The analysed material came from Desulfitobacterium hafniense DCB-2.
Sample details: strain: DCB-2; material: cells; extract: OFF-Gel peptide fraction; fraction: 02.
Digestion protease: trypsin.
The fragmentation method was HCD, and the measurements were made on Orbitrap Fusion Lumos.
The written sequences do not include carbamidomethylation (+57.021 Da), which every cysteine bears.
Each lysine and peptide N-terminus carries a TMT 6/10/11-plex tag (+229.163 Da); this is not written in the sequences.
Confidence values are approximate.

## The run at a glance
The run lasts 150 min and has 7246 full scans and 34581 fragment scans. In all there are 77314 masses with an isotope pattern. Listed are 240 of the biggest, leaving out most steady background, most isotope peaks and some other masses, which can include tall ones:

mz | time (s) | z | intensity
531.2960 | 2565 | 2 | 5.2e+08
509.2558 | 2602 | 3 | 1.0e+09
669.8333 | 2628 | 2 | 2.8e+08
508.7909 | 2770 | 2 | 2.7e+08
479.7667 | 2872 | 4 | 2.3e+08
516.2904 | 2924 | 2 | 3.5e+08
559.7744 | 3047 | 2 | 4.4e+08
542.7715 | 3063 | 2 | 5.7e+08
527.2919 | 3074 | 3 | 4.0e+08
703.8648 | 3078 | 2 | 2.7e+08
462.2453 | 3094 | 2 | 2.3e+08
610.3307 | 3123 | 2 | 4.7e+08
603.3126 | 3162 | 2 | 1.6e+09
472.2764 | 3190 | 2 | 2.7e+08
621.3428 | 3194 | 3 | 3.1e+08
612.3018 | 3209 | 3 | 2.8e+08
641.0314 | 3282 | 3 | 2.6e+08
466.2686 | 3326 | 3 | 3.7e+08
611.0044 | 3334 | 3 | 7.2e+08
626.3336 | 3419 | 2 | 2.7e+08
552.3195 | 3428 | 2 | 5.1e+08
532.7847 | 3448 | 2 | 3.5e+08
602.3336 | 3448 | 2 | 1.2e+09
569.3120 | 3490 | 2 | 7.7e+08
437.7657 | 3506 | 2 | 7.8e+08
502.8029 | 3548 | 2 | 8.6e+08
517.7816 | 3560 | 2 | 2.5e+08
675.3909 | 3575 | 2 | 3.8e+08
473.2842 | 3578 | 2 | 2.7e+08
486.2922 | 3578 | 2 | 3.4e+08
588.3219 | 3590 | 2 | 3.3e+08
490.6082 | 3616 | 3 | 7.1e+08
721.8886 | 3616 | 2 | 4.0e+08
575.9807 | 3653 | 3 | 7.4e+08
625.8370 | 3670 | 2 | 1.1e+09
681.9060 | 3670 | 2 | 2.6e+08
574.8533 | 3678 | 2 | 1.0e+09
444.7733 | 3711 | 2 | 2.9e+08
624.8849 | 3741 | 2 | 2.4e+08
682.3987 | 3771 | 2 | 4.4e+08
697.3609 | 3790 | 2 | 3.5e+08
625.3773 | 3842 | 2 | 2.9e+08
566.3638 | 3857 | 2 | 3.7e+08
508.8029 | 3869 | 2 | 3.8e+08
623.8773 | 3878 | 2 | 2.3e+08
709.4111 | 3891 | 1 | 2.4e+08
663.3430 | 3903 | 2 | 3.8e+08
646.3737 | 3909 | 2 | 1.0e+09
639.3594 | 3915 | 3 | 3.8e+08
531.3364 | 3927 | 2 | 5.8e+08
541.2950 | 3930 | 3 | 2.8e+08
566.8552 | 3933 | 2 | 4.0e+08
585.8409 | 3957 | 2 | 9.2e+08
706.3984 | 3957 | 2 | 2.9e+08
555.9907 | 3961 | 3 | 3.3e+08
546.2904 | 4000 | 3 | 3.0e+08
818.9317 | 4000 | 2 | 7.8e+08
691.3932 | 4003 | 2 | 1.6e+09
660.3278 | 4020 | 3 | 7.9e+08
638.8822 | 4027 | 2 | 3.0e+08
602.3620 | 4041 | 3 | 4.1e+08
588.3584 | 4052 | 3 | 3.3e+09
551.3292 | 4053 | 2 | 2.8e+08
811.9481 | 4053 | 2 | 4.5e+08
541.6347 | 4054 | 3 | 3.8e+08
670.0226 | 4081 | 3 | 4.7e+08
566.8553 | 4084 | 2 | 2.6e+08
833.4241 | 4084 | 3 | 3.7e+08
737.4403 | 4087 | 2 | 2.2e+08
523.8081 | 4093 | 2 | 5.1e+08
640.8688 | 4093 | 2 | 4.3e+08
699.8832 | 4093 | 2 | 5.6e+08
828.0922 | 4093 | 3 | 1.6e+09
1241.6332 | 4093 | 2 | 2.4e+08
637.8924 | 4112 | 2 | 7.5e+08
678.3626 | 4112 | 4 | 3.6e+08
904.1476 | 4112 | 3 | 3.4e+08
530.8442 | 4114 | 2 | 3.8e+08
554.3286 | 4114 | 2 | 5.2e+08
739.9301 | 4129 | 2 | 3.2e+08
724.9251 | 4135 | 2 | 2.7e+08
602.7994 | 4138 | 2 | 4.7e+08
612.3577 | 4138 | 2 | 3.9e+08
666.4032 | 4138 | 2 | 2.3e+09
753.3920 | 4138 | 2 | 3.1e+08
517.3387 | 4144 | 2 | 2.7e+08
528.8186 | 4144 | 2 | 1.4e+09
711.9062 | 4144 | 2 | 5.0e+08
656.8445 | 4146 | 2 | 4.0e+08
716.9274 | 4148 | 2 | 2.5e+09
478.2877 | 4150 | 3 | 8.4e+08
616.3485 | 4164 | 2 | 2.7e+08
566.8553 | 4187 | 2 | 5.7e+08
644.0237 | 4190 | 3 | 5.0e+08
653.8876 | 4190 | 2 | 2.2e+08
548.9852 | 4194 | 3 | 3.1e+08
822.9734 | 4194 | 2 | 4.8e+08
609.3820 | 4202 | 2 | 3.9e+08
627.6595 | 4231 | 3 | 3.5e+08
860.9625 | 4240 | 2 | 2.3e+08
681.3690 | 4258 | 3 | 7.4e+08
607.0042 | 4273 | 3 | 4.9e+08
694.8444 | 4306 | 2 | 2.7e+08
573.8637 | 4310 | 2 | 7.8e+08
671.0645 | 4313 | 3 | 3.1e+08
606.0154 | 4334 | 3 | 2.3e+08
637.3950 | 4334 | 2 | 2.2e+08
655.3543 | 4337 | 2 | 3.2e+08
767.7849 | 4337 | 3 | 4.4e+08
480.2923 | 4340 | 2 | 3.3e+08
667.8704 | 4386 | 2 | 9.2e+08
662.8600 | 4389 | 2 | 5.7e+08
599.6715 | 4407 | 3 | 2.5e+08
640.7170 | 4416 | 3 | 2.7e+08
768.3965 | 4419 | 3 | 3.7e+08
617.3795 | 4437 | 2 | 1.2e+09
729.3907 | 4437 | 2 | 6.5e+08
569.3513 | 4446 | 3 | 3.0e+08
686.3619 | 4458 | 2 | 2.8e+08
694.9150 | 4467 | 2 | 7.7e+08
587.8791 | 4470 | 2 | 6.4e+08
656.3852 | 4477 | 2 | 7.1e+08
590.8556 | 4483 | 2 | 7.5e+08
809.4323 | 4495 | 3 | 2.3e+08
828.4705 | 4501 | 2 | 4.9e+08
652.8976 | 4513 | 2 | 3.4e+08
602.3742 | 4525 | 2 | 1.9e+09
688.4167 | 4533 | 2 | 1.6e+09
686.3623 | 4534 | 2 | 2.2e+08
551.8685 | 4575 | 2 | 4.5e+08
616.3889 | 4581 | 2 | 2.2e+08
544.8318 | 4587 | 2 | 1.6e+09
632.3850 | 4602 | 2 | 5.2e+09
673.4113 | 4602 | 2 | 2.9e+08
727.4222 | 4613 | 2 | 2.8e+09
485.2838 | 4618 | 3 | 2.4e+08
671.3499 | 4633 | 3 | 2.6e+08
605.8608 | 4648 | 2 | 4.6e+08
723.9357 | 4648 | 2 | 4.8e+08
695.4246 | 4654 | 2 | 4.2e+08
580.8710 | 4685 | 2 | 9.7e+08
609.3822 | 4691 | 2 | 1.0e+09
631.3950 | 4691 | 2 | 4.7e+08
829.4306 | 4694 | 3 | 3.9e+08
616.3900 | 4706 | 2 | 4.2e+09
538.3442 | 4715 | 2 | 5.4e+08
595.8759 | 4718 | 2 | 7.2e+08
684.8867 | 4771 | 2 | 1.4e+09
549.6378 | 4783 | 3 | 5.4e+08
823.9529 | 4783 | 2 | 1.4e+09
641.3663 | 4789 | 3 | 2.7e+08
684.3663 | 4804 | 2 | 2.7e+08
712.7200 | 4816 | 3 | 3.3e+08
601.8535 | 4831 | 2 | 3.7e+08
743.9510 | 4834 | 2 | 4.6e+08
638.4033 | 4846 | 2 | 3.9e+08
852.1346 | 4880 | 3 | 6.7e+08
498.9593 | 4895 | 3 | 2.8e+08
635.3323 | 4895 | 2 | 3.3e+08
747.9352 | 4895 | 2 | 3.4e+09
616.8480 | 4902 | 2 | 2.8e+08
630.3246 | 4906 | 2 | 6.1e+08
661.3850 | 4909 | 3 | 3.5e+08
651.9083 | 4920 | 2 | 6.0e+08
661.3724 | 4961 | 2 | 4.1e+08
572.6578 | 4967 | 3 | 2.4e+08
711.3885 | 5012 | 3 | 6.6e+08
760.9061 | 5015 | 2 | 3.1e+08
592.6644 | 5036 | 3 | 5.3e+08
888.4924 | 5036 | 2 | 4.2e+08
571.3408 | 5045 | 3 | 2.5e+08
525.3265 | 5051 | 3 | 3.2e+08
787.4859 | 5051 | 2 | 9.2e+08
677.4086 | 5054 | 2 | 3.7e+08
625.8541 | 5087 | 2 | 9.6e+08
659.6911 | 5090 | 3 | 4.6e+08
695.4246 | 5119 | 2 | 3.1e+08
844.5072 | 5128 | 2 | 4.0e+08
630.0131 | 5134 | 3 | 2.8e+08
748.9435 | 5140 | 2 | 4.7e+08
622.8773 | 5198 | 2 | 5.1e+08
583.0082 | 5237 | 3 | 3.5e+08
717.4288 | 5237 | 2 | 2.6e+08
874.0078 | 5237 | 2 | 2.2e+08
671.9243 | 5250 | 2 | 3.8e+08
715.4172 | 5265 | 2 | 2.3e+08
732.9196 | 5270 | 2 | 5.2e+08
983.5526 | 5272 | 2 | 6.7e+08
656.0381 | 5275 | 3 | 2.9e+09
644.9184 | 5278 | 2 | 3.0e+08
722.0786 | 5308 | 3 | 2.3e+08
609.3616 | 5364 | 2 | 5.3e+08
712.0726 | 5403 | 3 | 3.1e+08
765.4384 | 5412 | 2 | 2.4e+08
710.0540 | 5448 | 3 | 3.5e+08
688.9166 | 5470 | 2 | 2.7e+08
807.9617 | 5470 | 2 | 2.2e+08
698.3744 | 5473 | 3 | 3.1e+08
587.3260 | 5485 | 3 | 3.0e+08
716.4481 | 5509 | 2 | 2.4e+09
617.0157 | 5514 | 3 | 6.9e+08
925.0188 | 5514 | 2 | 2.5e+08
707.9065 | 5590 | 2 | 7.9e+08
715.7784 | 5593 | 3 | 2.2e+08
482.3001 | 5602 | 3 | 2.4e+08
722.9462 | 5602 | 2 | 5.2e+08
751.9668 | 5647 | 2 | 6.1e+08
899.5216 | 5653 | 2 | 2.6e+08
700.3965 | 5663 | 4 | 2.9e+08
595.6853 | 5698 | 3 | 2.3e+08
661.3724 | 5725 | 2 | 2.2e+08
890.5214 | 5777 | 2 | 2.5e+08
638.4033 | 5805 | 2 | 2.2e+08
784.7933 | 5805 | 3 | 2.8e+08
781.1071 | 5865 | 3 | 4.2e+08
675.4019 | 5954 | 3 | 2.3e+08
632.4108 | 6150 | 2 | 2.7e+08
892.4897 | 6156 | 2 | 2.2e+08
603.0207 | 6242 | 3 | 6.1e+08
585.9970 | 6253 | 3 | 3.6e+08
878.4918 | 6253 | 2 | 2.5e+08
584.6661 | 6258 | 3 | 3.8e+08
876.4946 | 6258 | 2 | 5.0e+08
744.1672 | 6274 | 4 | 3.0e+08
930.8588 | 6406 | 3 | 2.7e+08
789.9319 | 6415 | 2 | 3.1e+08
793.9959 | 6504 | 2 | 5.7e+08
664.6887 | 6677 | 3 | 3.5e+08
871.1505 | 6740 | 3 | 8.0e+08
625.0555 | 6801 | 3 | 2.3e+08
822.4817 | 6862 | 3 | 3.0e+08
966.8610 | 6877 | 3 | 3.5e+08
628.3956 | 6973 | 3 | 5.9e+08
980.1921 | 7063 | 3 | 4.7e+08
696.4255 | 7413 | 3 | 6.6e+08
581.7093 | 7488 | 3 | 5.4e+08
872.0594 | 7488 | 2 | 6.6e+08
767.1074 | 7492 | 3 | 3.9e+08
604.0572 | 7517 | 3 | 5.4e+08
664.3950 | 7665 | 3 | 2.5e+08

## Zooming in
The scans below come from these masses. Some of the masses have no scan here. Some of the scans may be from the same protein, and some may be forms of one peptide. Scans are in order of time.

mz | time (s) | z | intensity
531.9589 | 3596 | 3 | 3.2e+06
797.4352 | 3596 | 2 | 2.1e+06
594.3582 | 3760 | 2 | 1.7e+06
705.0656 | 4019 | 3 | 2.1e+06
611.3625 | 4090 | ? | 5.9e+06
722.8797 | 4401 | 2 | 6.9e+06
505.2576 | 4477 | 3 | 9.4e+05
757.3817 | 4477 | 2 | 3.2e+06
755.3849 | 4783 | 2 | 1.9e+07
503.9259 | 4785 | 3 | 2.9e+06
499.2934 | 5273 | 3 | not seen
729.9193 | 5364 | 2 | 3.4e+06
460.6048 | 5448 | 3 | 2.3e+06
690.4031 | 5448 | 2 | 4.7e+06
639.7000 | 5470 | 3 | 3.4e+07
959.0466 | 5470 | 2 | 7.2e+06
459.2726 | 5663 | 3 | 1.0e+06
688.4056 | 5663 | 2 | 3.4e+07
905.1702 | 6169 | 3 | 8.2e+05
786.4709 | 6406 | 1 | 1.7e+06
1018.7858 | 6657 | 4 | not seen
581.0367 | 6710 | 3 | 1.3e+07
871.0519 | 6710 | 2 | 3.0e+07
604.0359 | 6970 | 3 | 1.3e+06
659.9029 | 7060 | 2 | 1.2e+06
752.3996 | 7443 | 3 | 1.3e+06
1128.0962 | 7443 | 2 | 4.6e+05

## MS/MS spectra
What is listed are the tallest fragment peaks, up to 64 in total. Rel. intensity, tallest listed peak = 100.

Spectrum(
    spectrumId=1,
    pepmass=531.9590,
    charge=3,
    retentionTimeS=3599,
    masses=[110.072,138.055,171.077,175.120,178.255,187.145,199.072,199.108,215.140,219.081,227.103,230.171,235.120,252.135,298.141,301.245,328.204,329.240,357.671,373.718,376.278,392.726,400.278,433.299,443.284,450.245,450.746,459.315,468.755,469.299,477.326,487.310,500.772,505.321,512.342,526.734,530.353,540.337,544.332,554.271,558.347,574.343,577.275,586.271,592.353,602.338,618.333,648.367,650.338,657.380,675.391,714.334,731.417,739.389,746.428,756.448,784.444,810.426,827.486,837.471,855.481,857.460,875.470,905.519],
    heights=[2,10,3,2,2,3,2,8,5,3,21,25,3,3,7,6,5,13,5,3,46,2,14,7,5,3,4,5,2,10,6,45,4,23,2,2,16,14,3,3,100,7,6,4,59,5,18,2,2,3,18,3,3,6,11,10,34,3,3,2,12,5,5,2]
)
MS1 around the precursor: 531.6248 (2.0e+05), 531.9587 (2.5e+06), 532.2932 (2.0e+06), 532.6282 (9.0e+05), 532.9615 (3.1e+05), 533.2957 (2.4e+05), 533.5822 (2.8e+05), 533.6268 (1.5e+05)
Fragment ions: 376.278 y1 | 505.321 y2 | 592.353 y3 | 739.389 y4 | 810.426 y5 | 329.240 b1 | 400.278 b2 | 487.310 b3 | 558.347 b4 | 784.444 b6 | 855.481 b7 | 574.343 y3-H2O | 675.391 y4-CH4SO | 746.428 y5-CH4SO | 875.470 y6-CH4SO | 469.299 b3-H2O | 540.337 b4-H2O | 837.471 b7-H2O | 301.245 a1 | 459.315 a3 | 530.353 a4 | 756.448 a6 | 827.486 a7 | 199.108 int(PE-CO) | 219.081 int(AM(ox)) | 227.103 int(PE) | 298.141 int(APE) | 230.171 intact tag
Putative IDs:
1. VASAPEAM(ox)SEK, probability 0.99

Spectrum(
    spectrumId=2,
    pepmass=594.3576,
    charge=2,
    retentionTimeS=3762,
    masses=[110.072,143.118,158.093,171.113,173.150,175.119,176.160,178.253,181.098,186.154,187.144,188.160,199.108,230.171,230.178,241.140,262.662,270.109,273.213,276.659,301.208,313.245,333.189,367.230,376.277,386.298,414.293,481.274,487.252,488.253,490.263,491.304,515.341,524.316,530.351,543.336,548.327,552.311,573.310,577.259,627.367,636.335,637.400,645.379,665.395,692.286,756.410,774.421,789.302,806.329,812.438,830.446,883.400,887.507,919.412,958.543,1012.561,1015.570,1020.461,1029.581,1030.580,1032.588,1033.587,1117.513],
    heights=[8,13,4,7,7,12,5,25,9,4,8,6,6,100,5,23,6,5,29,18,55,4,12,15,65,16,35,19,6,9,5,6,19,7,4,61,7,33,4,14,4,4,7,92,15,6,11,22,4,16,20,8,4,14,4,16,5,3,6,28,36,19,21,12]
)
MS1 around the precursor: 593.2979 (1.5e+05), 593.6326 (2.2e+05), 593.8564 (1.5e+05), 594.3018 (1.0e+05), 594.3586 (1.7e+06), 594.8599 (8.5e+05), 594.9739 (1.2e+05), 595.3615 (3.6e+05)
Fragment ions: 376.277 y1 | 491.304 y2 | 548.327 y3 | 645.379 y4 | 774.421 y5 | 887.507 y6 | 301.208 b1 | 414.293 b2 | 543.336 b3 | 812.438 b6 | 627.367 y4-H2O | 756.410 y5-H2O | 273.213 a1 | 386.298 a2 | 515.341 a3 | 270.109 int(PGD) | 230.171 intact tag
Putative IDs:
1. AIEPGDK, probability 0.99

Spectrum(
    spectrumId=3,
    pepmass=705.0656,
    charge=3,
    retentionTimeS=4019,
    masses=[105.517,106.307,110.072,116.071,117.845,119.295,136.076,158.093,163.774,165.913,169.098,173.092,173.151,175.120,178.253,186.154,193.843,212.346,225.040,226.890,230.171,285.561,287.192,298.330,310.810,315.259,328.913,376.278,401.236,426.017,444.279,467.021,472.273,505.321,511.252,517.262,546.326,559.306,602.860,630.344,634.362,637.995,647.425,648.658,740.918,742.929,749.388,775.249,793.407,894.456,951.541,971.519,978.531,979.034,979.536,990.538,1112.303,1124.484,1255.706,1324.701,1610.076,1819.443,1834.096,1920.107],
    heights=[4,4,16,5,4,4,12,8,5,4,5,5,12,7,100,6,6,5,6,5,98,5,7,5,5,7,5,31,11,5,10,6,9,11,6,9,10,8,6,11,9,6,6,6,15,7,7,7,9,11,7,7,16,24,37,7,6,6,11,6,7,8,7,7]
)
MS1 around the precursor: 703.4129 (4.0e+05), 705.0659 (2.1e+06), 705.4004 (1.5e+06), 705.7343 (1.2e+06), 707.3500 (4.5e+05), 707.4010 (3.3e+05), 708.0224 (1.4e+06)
Fragment ions: 376.278 y1 | 505.321 y2 | 634.362 y3 | 749.388 y4 | 287.192 b1 | 401.236 b2 | 472.273 b3 | 559.306 b4 | 630.344 b5 | 793.407 b6 | 894.456 b7 | 444.279 a3 | 136.076 imm. Y | 230.171 intact tag
Putative IDs:
1. GNASAYTIKDEEK, probability 0.99

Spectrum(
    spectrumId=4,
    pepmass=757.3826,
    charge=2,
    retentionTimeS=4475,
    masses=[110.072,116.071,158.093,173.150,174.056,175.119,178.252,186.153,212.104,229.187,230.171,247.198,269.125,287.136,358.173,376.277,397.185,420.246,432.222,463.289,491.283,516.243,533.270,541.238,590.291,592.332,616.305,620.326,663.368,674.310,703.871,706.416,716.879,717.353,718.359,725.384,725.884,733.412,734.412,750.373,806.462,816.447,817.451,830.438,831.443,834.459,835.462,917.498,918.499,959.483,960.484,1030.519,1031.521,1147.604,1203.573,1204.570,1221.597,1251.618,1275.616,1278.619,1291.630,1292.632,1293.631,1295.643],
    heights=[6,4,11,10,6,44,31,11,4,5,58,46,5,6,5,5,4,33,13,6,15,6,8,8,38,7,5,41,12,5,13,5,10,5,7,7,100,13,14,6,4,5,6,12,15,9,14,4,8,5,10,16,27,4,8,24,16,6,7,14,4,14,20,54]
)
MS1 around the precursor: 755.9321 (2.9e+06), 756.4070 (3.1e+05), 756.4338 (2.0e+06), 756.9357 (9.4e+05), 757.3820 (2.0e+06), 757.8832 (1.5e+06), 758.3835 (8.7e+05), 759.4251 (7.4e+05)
Fragment ions: 175.119 y1 | 432.222 y3 | 533.270 y4 | 420.246 b1 | 491.283 b2 | 620.326 b3 | 733.412 b4 | 834.459 b5 | 158.093 y1-NH3 | 287.136 y2-NH3 | 516.243 y4-NH3 | 616.305 y5-CH4SO | 717.353 y6-CH4SO | 830.438 y7-CH4SO | 959.483 y8-CH4SO | 1030.519 y9-CH4SO | 816.447 b5-H2O | 917.498 b6-CH4SO | 463.289 a2 | 592.332 a3 | 806.462 a5 | 725.384 parent-CH4SO^2 | 230.171 intact tag
Putative IDs:
1. W(kyn)AELTM(ox)TQER, probability 0.90

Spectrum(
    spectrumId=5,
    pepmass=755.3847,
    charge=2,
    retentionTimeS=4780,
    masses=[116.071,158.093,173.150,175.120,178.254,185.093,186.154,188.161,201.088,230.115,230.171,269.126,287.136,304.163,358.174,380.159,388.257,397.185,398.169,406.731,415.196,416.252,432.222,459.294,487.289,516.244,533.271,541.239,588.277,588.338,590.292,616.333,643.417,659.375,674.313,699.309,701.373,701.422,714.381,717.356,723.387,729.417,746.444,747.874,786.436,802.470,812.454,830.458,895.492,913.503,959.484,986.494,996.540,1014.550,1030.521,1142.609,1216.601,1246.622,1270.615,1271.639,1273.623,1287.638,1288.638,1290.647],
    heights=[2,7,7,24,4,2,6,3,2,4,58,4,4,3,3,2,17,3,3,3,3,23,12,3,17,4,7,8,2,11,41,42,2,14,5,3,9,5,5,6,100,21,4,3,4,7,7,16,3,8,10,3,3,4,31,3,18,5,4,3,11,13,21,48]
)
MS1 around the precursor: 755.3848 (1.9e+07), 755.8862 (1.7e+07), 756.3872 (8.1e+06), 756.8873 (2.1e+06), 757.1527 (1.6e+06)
Compared with scan 4, this peptide measures about 4.00 Da lighter. Shared peaks include that scan's y1, y3 and y4. Moved by the same mass: that scan's b1 to 416.252, b2 to 487.289, b3 to 616.333, b4 to 729.417, b5 to 830.458.
Fragment ions: 175.120 y1 | 304.163 y2 | 432.222 y3 | 533.271 y4 | 416.252 b1 | 487.289 b2 | 616.333 b3 | 729.417 b4 | 830.458 b5 | 158.093 y1-NH3 | 287.136 y2-NH3 | 415.196 y3-NH3 | 516.244 y4-NH3 | 717.356 y6-CH4SO | 1030.521 y9-CH4SO | 812.454 b5-H2O | 913.503 b6-CH4SO | 959.484 b6-H2O | 1014.550 b7-CH4SO | 1142.609 b8-CH4SO | 388.257 a1 | 459.294 a2 | 588.338 a3 | 701.422 a4 | 802.470 a5 | 723.387 parent-CH4SO^2 | 230.171 intact tag
Putative IDs:
1. WAELTM(ox)TQER, probability 0.99

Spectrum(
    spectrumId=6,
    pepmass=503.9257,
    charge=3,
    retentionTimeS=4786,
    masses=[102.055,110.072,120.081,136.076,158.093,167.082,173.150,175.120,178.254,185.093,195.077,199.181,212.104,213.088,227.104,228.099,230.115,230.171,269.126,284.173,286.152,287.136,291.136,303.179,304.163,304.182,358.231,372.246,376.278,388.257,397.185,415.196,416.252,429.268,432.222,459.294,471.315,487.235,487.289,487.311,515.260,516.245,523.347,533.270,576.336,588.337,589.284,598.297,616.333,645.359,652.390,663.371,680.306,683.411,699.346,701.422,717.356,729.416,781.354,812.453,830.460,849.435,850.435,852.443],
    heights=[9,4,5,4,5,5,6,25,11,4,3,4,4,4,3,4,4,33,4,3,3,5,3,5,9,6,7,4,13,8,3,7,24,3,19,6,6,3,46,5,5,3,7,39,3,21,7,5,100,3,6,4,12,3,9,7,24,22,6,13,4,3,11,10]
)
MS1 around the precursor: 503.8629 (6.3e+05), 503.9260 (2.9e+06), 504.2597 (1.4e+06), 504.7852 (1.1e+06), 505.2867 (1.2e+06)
Same neutral mass as scan 5, in a different charge state and at about the same time. Shared peaks include scan 5's b2, b3, b4, b5, y1, y2, y3 and y4.
Fragment ions: 175.120 y1 | 304.163 y2 | 432.222 y3 | 533.270 y4 | 680.306 y5 | 781.354 y6 | 416.252 b1 | 487.289 b2 | 616.333 b3 | 729.416 b4 | 830.460 b5 | 158.093 y1-NH3 | 286.152 y2-H2O | 287.136 y2-NH3 | 415.196 y3-NH3 | 515.260 y4-H2O | 516.245 y4-NH3 | 717.356 y6-CH4SO | 812.453 b5-H2O | 388.257 a1 | 459.294 a2 | 588.337 a3 | 701.422 a4 | 212.104 int(TQ-H2O) | 230.115 int(TQ) | 102.055 imm. E | 230.171 intact tag
Putative IDs:
1. WAELTM(ox)TQER, probability 0.99

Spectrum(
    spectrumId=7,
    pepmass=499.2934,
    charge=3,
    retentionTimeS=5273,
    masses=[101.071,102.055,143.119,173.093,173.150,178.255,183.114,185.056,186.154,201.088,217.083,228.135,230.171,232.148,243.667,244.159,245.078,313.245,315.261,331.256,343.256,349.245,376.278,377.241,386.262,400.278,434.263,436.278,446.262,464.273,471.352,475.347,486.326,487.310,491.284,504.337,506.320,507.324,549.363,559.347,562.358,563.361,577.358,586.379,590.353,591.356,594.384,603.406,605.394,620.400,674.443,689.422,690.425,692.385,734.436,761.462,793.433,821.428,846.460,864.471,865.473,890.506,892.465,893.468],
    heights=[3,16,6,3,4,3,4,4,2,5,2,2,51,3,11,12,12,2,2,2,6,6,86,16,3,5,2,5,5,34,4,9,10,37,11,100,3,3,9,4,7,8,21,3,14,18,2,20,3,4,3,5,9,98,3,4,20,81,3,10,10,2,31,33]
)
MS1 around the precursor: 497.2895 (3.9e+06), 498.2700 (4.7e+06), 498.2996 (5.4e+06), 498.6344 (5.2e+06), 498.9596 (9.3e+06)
Fragment ions: 376.278 y1 | 504.337 y2 | 603.406 y3 | 674.443 y4 | 377.241 b1 | 464.273 b2 | 577.358 b3 | 692.385 b4 | 821.428 b5 | 892.465 b6 | 486.326 y2-H2O | 487.310 y2-NH3 | 244.159 y2-NH3^2 | 586.379 y3-NH3 | 446.262 b2-H2O | 559.347 b3-H2O | 349.245 a1 | 436.278 a2 | 549.363 a3 | 793.433 a5 | 864.471 a6 | 173.093 int(EA-CO) | 201.088 int(EA) | 217.083 int(DE-CO) | 228.135 int(VQ) | 245.078 int(DE) | 101.071 imm. Q | 102.055 imm. E | 230.171 intact tag | 865.473 a6 iso1 | 893.468 b6 iso1
Putative IDs:
1. FSIDEAVQK with an M+1 precursor, probability 0.99

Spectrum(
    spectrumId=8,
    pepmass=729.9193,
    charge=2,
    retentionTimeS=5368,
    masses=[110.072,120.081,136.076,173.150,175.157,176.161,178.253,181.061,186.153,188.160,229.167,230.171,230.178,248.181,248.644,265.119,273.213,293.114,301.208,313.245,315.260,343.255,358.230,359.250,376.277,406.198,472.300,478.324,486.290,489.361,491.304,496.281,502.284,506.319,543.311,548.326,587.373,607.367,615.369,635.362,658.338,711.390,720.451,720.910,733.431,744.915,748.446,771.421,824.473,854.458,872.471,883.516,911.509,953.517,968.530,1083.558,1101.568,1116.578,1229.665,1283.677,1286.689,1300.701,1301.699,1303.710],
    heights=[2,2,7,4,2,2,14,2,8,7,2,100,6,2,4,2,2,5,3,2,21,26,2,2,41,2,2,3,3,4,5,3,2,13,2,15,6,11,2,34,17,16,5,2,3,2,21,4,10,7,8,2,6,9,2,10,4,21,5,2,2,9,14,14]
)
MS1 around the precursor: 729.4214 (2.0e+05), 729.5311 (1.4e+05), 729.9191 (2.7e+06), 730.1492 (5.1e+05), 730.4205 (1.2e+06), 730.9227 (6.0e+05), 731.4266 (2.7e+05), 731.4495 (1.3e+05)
Fragment ions: 376.277 y1 | 491.304 y2 | 548.326 y3 | 711.390 y4 | 824.473 y5 | 953.517 y6 | 1116.578 y7 | 343.255 b1 | 506.319 b2 | 635.362 b3 | 748.446 b4 | 911.509 b5 | 968.530 b6 | 1083.558 b7 | 359.250 y1-NH3 | 315.260 a1 | 478.324 a2 | 607.367 a3 | 720.451 a4 | 883.516 a5 | 720.910 parent-H2O^2 | 265.119 int(YE-CO) | 293.114 int(YE) | 406.198 int(YEL) | 136.076 imm. Y | 230.171 intact tag
Putative IDs:
1. IYELYGDK, probability 0.99

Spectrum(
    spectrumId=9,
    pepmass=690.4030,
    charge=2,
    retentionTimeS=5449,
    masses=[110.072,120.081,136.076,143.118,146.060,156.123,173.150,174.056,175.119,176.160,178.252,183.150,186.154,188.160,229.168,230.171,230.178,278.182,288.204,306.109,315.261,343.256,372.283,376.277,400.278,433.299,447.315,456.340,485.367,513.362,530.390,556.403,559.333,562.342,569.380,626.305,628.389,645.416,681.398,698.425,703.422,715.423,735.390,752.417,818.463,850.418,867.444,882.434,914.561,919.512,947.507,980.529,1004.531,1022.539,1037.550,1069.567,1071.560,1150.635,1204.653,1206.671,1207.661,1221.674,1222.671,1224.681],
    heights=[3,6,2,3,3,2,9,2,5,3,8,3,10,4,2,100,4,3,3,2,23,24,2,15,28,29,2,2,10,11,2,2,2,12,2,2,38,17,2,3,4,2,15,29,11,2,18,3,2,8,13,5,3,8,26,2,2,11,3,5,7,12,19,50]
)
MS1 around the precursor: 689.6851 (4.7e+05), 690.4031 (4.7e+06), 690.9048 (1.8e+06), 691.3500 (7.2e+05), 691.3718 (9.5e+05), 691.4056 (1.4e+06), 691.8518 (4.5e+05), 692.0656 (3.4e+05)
Fragment ions: 376.277 y1 | 433.299 y2 | 562.342 y3 | 752.417 y4 | 867.444 y5 | 980.529 y6 | 1037.550 y7 | 343.256 b1 | 400.278 b2 | 513.362 b3 | 628.389 b4 | 818.463 b5 | 947.507 b6 | 1004.531 b7 | 735.390 y4-NH3 | 850.418 y5-NH3 | 315.261 a1 | 372.283 a2 | 485.367 a3 | 919.512 a6 | 681.398 parent-H2O^2 | 306.109 int(DW(kyn)) | 230.171 intact tag
Putative IDs:
1. LGIDW(kyn)EGK, probability 0.90

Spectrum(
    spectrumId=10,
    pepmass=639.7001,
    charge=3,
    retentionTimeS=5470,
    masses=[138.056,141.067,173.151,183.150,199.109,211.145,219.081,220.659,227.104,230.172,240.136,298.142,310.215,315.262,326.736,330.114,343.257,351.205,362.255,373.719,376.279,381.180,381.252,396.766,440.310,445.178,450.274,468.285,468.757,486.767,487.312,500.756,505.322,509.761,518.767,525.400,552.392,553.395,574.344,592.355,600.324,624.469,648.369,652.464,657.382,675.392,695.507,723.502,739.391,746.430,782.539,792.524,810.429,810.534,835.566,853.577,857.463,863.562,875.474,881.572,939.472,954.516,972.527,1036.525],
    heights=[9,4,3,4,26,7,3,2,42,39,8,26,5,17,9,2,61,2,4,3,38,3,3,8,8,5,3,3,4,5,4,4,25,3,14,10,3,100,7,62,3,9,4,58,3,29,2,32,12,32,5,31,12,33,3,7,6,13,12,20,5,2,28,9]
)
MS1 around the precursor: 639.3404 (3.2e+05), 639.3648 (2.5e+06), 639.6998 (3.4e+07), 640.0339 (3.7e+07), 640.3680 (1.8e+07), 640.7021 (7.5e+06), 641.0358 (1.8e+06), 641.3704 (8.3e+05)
Against scan 1, the neutral mass is about 323.22 Da heavier. Recurring here: that scan's y1, y2, y3, y4 and y5. Moved by the same mass: that scan's b1 to 652.464 (b4 here), b2 to 723.502 (b5 here), b3 to 810.534 (b6 here), b4 to 881.572 (b7 here).
Fragment ions: 376.279 y1 | 505.322 y2 | 592.355 y3 | 739.391 y4 | 810.429 y5 | 939.472 y6 | 1036.525 y7 | 518.767 y7^2 | 343.257 b1 | 440.310 b2 | 553.395 b3 | 652.464 b4 | 723.502 b5 | 810.534 b6 | 881.572 b7 | 487.312 y2-H2O | 574.344 y3-H2O | 675.392 y4-CH4SO | 746.430 y5-CH4SO | 875.474 y6-CH4SO | 972.527 y7-CH4SO | 486.767 y7-CH4SO^2 | 509.761 y7-H2O^2 | 792.524 b6-H2O | 863.562 b7-H2O | 315.262 a1 | 525.400 a3 | 624.469 a4 | 695.507 a5 | 782.539 a6 | 853.577 a7 | 183.150 int(PL-CO) | 199.109 int(PE-CO) | 211.145 int(PL) | 219.081 int(AM(ox)) | 227.104 int(PE) | 298.142 int(APE) | 310.215 int(PLV) | 381.252 int(PLVA) | 445.178 int(PEAM(ox)) | 468.285 int(PLVAS) | 230.172 intact tag
Putative IDs:
1. LPLVASAPEAM(ox)SEK, probability 0.99

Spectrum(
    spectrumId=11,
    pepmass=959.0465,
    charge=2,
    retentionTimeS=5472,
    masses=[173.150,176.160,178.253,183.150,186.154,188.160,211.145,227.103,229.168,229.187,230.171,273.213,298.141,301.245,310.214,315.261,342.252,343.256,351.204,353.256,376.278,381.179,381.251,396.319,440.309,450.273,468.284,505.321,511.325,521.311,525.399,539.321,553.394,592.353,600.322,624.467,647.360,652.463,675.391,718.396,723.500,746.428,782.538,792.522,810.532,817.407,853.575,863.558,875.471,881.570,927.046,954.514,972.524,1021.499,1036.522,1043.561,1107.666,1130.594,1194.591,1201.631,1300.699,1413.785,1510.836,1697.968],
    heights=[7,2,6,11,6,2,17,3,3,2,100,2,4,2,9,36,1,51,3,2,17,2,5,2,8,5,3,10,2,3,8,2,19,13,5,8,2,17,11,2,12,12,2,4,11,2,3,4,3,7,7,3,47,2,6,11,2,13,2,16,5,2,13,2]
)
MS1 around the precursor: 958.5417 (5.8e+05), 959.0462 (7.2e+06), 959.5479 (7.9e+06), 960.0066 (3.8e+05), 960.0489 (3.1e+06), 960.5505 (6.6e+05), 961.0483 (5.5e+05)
The same neutral mass as scan 10, at another charge and at about the same time. The peaks in common include scan 10's b4, b5, b6, b7, y1, y2, y3 and y7.
Fragment ions: 376.278 y1 | 505.321 y2 | 592.353 y3 | 1036.522 y7 | 1194.591 y9 | 343.256 b1 | 440.309 b2 | 553.394 b3 | 652.463 b4 | 723.500 b5 | 810.532 b6 | 881.570 b7 | 1107.666 b9 | 675.391 y4-CH4SO | 746.428 y5-CH4SO | 875.471 y6-CH4SO | 972.524 y7-CH4SO | 1043.561 y8-CH4SO | 1130.594 y9-CH4SO | 1201.631 y10-CH4SO | 1300.699 y11-CH4SO | 1413.785 y12-CH4SO | 1510.836 y13-CH4SO | 792.522 b6-H2O | 863.558 b7-H2O | 315.261 a1 | 525.399 a3 | 624.467 a4 | 782.538 a6 | 853.575 a7 | 927.046 parent-CH4SO^2 | 298.141 int(APE) | 310.214 int(PLV) | 381.251 int(PLVA) | 468.284 int(PLVAS) | 539.321 int(PLVASA) | 230.171 intact tag
Putative IDs:
1. LPLVASAPEAM(ox)SEK, probability 0.99

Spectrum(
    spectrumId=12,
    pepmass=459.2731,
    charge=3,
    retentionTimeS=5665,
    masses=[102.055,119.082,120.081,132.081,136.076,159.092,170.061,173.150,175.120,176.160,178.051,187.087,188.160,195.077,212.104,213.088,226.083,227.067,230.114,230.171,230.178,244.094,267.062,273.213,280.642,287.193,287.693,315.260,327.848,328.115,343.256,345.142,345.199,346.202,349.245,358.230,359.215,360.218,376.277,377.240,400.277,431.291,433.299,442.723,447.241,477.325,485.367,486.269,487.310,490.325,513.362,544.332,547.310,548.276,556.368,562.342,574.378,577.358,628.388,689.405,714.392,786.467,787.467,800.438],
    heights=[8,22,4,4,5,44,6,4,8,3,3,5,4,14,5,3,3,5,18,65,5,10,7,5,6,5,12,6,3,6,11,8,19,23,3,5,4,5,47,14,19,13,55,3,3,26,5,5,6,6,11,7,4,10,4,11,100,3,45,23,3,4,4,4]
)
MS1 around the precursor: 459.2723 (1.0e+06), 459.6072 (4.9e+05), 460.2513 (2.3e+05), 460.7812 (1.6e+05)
Compared with scan 9, this peptide measures about 3.99 Da lighter. The peaks in common include that scan's b1, b2, b3, b4, y1, y2 and y3.
Fragment ions: 376.277 y1 | 433.299 y2 | 562.342 y3 | 343.256 b1 | 400.277 b2 | 513.362 b3 | 628.388 b4 | 544.332 y3-H2O | 315.260 a1 | 485.367 a3 | 102.055 imm. E | 159.092 imm. W | 230.171 intact tag
Putative IDs:
1. LGIDWEGK, probability 0.99

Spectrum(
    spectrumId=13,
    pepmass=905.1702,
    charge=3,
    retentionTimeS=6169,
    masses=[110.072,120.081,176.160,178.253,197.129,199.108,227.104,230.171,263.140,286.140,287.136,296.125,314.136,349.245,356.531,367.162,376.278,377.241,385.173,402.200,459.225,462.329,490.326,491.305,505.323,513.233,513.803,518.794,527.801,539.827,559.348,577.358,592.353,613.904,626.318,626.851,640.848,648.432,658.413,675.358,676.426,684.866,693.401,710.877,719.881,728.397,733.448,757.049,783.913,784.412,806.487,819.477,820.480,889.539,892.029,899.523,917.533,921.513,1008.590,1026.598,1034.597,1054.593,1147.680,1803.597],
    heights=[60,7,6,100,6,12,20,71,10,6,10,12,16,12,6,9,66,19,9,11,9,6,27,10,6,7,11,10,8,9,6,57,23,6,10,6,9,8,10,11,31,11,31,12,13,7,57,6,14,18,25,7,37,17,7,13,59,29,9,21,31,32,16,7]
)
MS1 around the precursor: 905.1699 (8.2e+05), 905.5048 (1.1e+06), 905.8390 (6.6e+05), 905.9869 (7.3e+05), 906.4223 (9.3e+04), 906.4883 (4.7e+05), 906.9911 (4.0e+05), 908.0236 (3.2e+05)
Fragment ions: 376.278 y1 | 491.305 y2 | 592.353 y3 | 693.401 y4 | 806.487 y5 | 921.513 y6 | 1034.597 y7 | 1147.680 y8 | 377.241 b1 | 490.326 b2 | 577.358 b3 | 676.426 b4 | 733.448 b5 | 917.533 b7 | 1054.593 b8 | 527.801 b8^2 | 640.848 b10^2 | 719.881 b12^2 | 783.913 b13^2 | 559.348 b3-H2O | 658.413 b4-H2O | 899.523 b7-H2O | 518.794 b8-H2O^2 | 675.358 b11-H2O^2 | 710.877 b12-H2O^2 | 349.245 a1 | 462.329 a2 | 648.432 a4 | 889.539 a7 | 1026.598 a8 | 199.108 int(PE-CO) | 227.104 int(PE) | 287.136 int(SAQ) | 296.125 int(PES-H2O) | 314.136 int(PES) | 385.173 int(PESA) | 513.233 int(PESAQ) | 626.318 int(PESAQL) | 110.072 imm. H | 120.081 imm. F | 230.171 intact tag | 784.412 b13^2 iso1
Putative IDs:
1. FLSVGPSHPESAQLIDLTTDK, probability 0.99

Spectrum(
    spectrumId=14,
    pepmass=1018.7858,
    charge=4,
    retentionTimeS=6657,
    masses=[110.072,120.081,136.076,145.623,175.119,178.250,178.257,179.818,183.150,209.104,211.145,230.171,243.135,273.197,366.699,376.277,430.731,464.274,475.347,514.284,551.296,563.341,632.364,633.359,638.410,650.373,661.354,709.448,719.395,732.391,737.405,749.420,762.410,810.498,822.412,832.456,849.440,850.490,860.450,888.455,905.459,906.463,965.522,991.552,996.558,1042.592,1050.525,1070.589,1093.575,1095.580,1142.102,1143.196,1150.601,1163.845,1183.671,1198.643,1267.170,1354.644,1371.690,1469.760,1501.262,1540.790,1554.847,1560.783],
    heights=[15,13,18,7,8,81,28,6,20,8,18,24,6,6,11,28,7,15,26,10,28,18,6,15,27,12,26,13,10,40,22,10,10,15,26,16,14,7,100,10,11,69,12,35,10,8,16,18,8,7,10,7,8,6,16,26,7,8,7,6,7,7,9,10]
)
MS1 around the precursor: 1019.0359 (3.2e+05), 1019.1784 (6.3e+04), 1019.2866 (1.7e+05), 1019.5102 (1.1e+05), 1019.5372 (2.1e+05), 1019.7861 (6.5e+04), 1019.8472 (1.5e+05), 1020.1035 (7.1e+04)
Fragment ions: 175.119 y1 | 551.296 y5 | 822.412 y8 | 1050.525 y10 | 464.274 b2 | 563.341 b3 | 650.373 b4 | 737.405 b5 | 850.490 b6 | 965.522 b7 | 1093.575 b8 | 1150.601 b9 | 1469.760 b12 | 1540.790 b13 | 632.364 b4-H2O | 719.395 b5-H2O | 110.072 imm. H | 120.081 imm. F | 136.076 imm. Y | 230.171 intact tag
Putative IDs:
1. AYVSSLDQGYGVAHINIPLREPLSPDLDGVDFTAGR, probability 0.90

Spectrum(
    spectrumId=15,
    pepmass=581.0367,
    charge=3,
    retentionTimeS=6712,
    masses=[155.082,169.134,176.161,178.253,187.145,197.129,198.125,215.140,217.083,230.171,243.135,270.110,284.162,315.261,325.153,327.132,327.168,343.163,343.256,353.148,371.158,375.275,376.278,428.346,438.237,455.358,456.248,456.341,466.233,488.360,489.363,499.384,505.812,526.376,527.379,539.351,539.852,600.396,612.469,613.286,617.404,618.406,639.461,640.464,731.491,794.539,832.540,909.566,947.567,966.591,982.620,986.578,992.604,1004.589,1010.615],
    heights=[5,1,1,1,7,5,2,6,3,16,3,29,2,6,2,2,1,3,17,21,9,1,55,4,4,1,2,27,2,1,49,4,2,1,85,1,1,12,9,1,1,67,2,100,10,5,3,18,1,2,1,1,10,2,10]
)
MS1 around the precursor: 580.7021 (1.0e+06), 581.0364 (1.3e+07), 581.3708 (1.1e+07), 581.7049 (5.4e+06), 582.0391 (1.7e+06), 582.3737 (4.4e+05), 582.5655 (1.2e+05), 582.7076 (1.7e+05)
Fragment ions: 376.278 y1 | 489.363 y2 | 618.406 y3 | 731.491 y4 | 832.540 y5 | 947.567 y6 | 1004.589 y7 | 343.256 b1 | 456.341 b2 | 527.379 b3 | 640.464 b4 | 794.539 b6 | 909.566 b7 | 1010.615 b8 | 600.396 y3-H2O | 986.578 y7-H2O | 992.604 b8-H2O | 315.261 a1 | 428.346 a2 | 499.384 a3 | 612.469 a4 | 982.620 a8 | 155.082 int(PG) | 187.145 int(TI-CO) | 197.129 int(TI-H2O) | 215.140 int(TI) | 217.083 int(DT) | 243.135 int(IE) | 270.110 int(PGD) | 371.158 int(PGDT) | 613.286 int(PGDTIE) | 230.171 intact tag
Putative IDs:
1. LIALPGDTIEIK, probability 0.99

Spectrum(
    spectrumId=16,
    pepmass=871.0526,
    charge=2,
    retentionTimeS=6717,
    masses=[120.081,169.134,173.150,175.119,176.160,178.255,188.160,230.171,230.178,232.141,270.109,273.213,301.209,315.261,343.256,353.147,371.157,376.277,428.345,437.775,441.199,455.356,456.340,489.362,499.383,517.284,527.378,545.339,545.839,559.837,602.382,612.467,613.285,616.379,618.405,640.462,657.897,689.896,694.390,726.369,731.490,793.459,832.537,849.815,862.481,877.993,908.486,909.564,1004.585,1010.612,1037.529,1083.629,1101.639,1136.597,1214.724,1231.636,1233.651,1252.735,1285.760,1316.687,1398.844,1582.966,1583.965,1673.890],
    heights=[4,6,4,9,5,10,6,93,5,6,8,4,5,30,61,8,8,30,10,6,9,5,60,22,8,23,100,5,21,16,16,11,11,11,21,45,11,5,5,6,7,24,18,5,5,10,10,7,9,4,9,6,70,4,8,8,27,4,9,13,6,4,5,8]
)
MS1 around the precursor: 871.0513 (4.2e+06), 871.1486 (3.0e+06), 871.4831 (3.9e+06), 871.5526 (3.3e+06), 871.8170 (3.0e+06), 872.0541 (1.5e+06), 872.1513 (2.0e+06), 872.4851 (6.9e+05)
The same neutral mass as scan 15, at another charge and at about the same time. The peaks in common include that scan's b7, b8, y1, y2, y3, y4, y5 and y7.
Fragment ions: 376.277 y1 | 489.362 y2 | 618.405 y3 | 731.490 y4 | 832.537 y5 | 1004.585 y7 | 1101.639 y8 | 1214.724 y9 | 1285.760 y10 | 1398.844 y11 | 343.256 b1 | 456.340 b2 | 527.378 b3 | 640.462 b4 | 909.564 b7 | 1010.612 b8 | 1252.735 b10 | 1083.629 y8-H2O | 315.261 a1 | 428.345 a2 | 499.383 a3 | 612.467 a4 | 270.109 int(PGD) | 371.157 int(PGDT) | 613.285 int(PGDTIE) | 230.171 intact tag
Putative IDs:
1. LIALPGDTIEIK, probability 0.99

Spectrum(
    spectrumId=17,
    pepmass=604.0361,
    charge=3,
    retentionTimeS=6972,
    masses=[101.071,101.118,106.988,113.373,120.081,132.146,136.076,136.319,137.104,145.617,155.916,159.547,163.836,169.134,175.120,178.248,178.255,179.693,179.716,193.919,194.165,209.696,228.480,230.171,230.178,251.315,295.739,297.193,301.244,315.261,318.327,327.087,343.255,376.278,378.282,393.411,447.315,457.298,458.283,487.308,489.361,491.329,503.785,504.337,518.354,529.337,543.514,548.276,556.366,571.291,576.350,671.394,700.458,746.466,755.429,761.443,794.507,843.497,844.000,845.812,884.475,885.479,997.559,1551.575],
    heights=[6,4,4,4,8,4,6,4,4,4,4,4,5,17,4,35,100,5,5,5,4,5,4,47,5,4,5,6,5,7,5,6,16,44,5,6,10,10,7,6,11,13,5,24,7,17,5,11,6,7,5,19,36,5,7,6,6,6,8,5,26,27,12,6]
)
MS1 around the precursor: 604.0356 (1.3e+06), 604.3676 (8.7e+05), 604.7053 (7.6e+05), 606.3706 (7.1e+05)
Fragment ions: 376.278 y1 | 504.337 y2 | 700.458 y4 | 343.255 b1 | 529.337 b2 | 755.429 b4 | 884.475 b5 | 997.559 b6 | 487.308 y2-NH3 | 315.261 a1 | 101.071 imm. Q | 230.171 intact tag | 885.479 b5 iso1
Putative IDs:
1. LWPEELIPVQK, probability 0.98

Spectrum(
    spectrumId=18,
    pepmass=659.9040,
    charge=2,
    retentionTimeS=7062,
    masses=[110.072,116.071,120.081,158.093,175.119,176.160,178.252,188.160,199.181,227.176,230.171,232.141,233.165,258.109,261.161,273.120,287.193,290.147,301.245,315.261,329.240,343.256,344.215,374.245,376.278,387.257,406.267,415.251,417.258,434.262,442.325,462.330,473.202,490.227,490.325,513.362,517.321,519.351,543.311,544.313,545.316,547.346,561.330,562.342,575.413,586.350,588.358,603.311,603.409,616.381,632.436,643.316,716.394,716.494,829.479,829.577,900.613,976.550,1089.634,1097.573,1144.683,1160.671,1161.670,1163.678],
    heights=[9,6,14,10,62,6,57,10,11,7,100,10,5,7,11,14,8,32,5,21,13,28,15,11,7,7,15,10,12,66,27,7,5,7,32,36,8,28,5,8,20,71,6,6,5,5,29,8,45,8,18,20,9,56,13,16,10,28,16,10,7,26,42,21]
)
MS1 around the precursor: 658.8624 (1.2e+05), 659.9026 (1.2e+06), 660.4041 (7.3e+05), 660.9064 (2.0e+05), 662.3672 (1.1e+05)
Fragment ions: 175.119 y1 | 290.147 y2 | 490.227 y4 | 603.311 y5 | 716.394 y6 | 829.479 y7 | 976.550 y8 | 343.256 b1 | 490.325 b2 | 603.409 b3 | 716.494 b4 | 829.577 b5 | 900.613 b6 | 1144.683 b8 | 158.093 y1-NH3 | 273.120 y2-NH3 | 473.202 y4-NH3 | 315.261 a1 | 462.330 a2 | 575.413 a3 | 374.245 int(FLL) | 120.081 imm. F | 230.171 intact tag
Putative IDs:
1. LFLLIAEDR, probability 0.99

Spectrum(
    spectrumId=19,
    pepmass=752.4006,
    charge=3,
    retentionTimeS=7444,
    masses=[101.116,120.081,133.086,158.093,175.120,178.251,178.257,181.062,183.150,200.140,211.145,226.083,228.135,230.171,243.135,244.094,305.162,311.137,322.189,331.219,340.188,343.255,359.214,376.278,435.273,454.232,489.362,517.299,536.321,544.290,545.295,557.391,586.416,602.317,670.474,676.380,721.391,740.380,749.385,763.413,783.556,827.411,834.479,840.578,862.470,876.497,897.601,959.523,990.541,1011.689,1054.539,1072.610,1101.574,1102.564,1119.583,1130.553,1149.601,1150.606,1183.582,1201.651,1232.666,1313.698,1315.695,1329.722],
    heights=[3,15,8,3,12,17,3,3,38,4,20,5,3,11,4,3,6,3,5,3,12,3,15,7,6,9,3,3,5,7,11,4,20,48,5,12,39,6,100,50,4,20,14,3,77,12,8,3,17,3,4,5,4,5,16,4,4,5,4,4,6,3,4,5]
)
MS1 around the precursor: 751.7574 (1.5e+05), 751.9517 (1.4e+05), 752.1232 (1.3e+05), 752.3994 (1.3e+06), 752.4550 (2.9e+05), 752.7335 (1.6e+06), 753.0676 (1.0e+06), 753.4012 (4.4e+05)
Fragment ions: 175.120 y1 | 322.189 y2 | 435.273 y3 | 536.321 y4 | 740.380 y6 | 827.411 y7 | 1054.539 y9 | 1183.582 y10 | 359.214 b1 | 545.295 b2 | 602.317 b3 | 749.385 b4 | 862.470 b5 | 959.523 b6 | 1072.610 b7 | 1201.651 b8 | 1315.695 b9 | 158.093 y1-NH3 | 305.162 y2-NH3 | 676.380 y6-CH4SO | 763.413 y7-CH4SO | 876.497 y8-CH4SO | 990.541 y9-CH4SO | 1119.583 y10-CH4SO | 1232.666 y11-CH4SO | 1329.722 y12-CH4SO | 331.219 a1 | 517.299 a2 | 721.391 a4 | 834.479 a5 | 183.150 int(LP-CO) | 200.140 int(NI-CO) | 211.145 int(LP) | 226.083 int(EN-H2O) | 228.135 int(NI) | 243.135 int(IE) | 244.094 int(EN) | 340.188 int(PIE) | 454.232 int(PIEN) | 120.081 imm. F | 230.171 intact tag
Putative IDs:
1. EWGFLPIENISGM(ox)TLFR, probability 0.99

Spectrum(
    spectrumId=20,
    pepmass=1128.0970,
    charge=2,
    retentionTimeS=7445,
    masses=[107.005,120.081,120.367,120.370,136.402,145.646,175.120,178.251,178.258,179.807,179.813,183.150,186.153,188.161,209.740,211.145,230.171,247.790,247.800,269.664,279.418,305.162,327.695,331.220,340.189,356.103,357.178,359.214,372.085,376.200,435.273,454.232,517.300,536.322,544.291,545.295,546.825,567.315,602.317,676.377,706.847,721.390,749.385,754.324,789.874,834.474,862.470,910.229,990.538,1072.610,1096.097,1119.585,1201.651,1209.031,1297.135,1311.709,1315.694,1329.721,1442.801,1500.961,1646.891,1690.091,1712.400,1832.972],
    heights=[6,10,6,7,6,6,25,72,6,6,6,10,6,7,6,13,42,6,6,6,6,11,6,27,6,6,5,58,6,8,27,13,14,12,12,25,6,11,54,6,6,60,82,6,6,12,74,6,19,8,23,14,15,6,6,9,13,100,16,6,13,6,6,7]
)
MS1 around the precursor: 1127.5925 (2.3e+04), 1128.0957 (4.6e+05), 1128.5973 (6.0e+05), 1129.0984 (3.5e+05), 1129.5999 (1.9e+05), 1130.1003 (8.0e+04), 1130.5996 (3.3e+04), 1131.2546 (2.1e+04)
Same neutral mass as scan 19, in a different charge state and at about the same time. Recurring here: scan 19's b4, b5, b7, b8, b9, y1, y3 and y4.
Fragment ions: 175.120 y1 | 435.273 y3 | 536.322 y4 | 359.214 b1 | 545.295 b2 | 602.317 b3 | 749.385 b4 | 862.470 b5 | 1072.610 b7 | 1201.651 b8 | 1315.694 b9 | 305.162 y2-NH3 | 676.377 y6-CH4SO | 990.538 y9-CH4SO | 1329.721 y12-CH4SO | 1442.801 y13-CH4SO | 1646.891 y15-CH4SO | 1832.972 y16-CH4SO | 331.220 a1 | 517.300 a2 | 721.390 a4 | 834.474 a5 | 1096.097 parent-CH4SO^2 | 1119.585 parent-NH3^2 | 183.150 int(LP-CO) | 211.145 int(LP) | 340.189 int(PIE) | 357.178 int(IEN) | 454.232 int(PIEN) | 567.315 int(PIENI) | 120.081 imm. F | 230.171 intact tag
Putative IDs:
1. EWGFLPIENISGM(ox)TLFR, probability 0.99

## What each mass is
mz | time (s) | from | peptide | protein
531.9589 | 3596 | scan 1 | VASAPEAM(ox)SEK | Carbon monoxide dehydrogenase (B8FRP8)
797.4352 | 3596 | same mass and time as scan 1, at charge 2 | VASAPEAM(ox)SEK | Carbon monoxide dehydrogenase (B8FRP8)
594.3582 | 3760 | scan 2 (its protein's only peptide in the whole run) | AIEPGDK | Diguanylate cyclase (B8FPU8) (rests on one peptide)
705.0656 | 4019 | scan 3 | GNASAYTIKDEEK | Carbon monoxide dehydrogenase (B8FRP8)
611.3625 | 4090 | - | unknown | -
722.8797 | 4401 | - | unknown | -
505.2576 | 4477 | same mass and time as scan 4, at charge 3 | W(kyn)AELTM(ox)TQER | Carbon monoxide dehydrogenase (B8FRP8)
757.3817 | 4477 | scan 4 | W(kyn)AELTM(ox)TQER | Carbon monoxide dehydrogenase (B8FRP8)
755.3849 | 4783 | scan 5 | WAELTM(ox)TQER | Carbon monoxide dehydrogenase (B8FRP8)
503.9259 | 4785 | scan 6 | WAELTM(ox)TQER | Carbon monoxide dehydrogenase (B8FRP8)
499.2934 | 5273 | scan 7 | FSIDEAVQK with an M+1 precursor | Carbon monoxide dehydrogenase (B8FRP8)
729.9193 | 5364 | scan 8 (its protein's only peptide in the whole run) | IYELYGDK | Uroporphyrinogen decarboxylase (URO-D) domain-containing protein (B8FQP8) (rests on one peptide)
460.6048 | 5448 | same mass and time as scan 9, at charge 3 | LGIDW(kyn)EGK | Carbon monoxide dehydrogenase (B8FRP8)
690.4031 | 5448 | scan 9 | LGIDW(kyn)EGK | Carbon monoxide dehydrogenase (B8FRP8)
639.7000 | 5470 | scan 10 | LPLVASAPEAM(ox)SEK | Carbon monoxide dehydrogenase (B8FRP8)
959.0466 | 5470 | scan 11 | LPLVASAPEAM(ox)SEK | Carbon monoxide dehydrogenase (B8FRP8)
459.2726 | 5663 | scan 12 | LGIDWEGK | Carbon monoxide dehydrogenase (B8FRP8)
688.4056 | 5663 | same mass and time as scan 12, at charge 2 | LGIDWEGK | Carbon monoxide dehydrogenase (B8FRP8)
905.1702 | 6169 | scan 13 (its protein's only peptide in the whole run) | FLSVGPSHPESAQLIDLTTDK | Nitrous-oxide reductase (B8FZJ4) (rests on one peptide)
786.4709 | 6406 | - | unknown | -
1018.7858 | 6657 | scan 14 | AYVSSLDQGYGVAHINIPLREPLSPDLDGVDFTAGR | menD
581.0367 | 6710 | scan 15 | LIALPGDTIEIK | Signal peptidase I (B8FWD6)
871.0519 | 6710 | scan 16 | LIALPGDTIEIK | Signal peptidase I (B8FWD6)
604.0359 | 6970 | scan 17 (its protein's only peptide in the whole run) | LWPEELIPVQK | Catalase (B8FPG7) (rests on one peptide)
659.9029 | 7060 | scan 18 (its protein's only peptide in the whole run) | LFLLIAEDR | PilT protein domain protein (B8FZA9) (rests on one peptide)
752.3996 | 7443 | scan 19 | EWGFLPIENISGM(ox)TLFR | Signal peptidase I (B8FWD6)
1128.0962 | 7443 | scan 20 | EWGFLPIENISGM(ox)TLFR | Signal peptidase I (B8FWD6)

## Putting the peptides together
- Scans 1, 3, 4, 5, 6, 7, 9, 10, 11 and 12: 6 peptides of Carbon monoxide dehydrogenase (Dhaf_3792, B8FRP8). These scans cover residues 5-13, 108-120, 128-135, 163-172 and 551-564 of its 635 residues.
- Scans 15, 16, 19 and 20: 2 peptides of Signal peptidase I (Dhaf_2722, B8FWD6). These scans cover residues 102-113 and 162-178 of its 189 residues.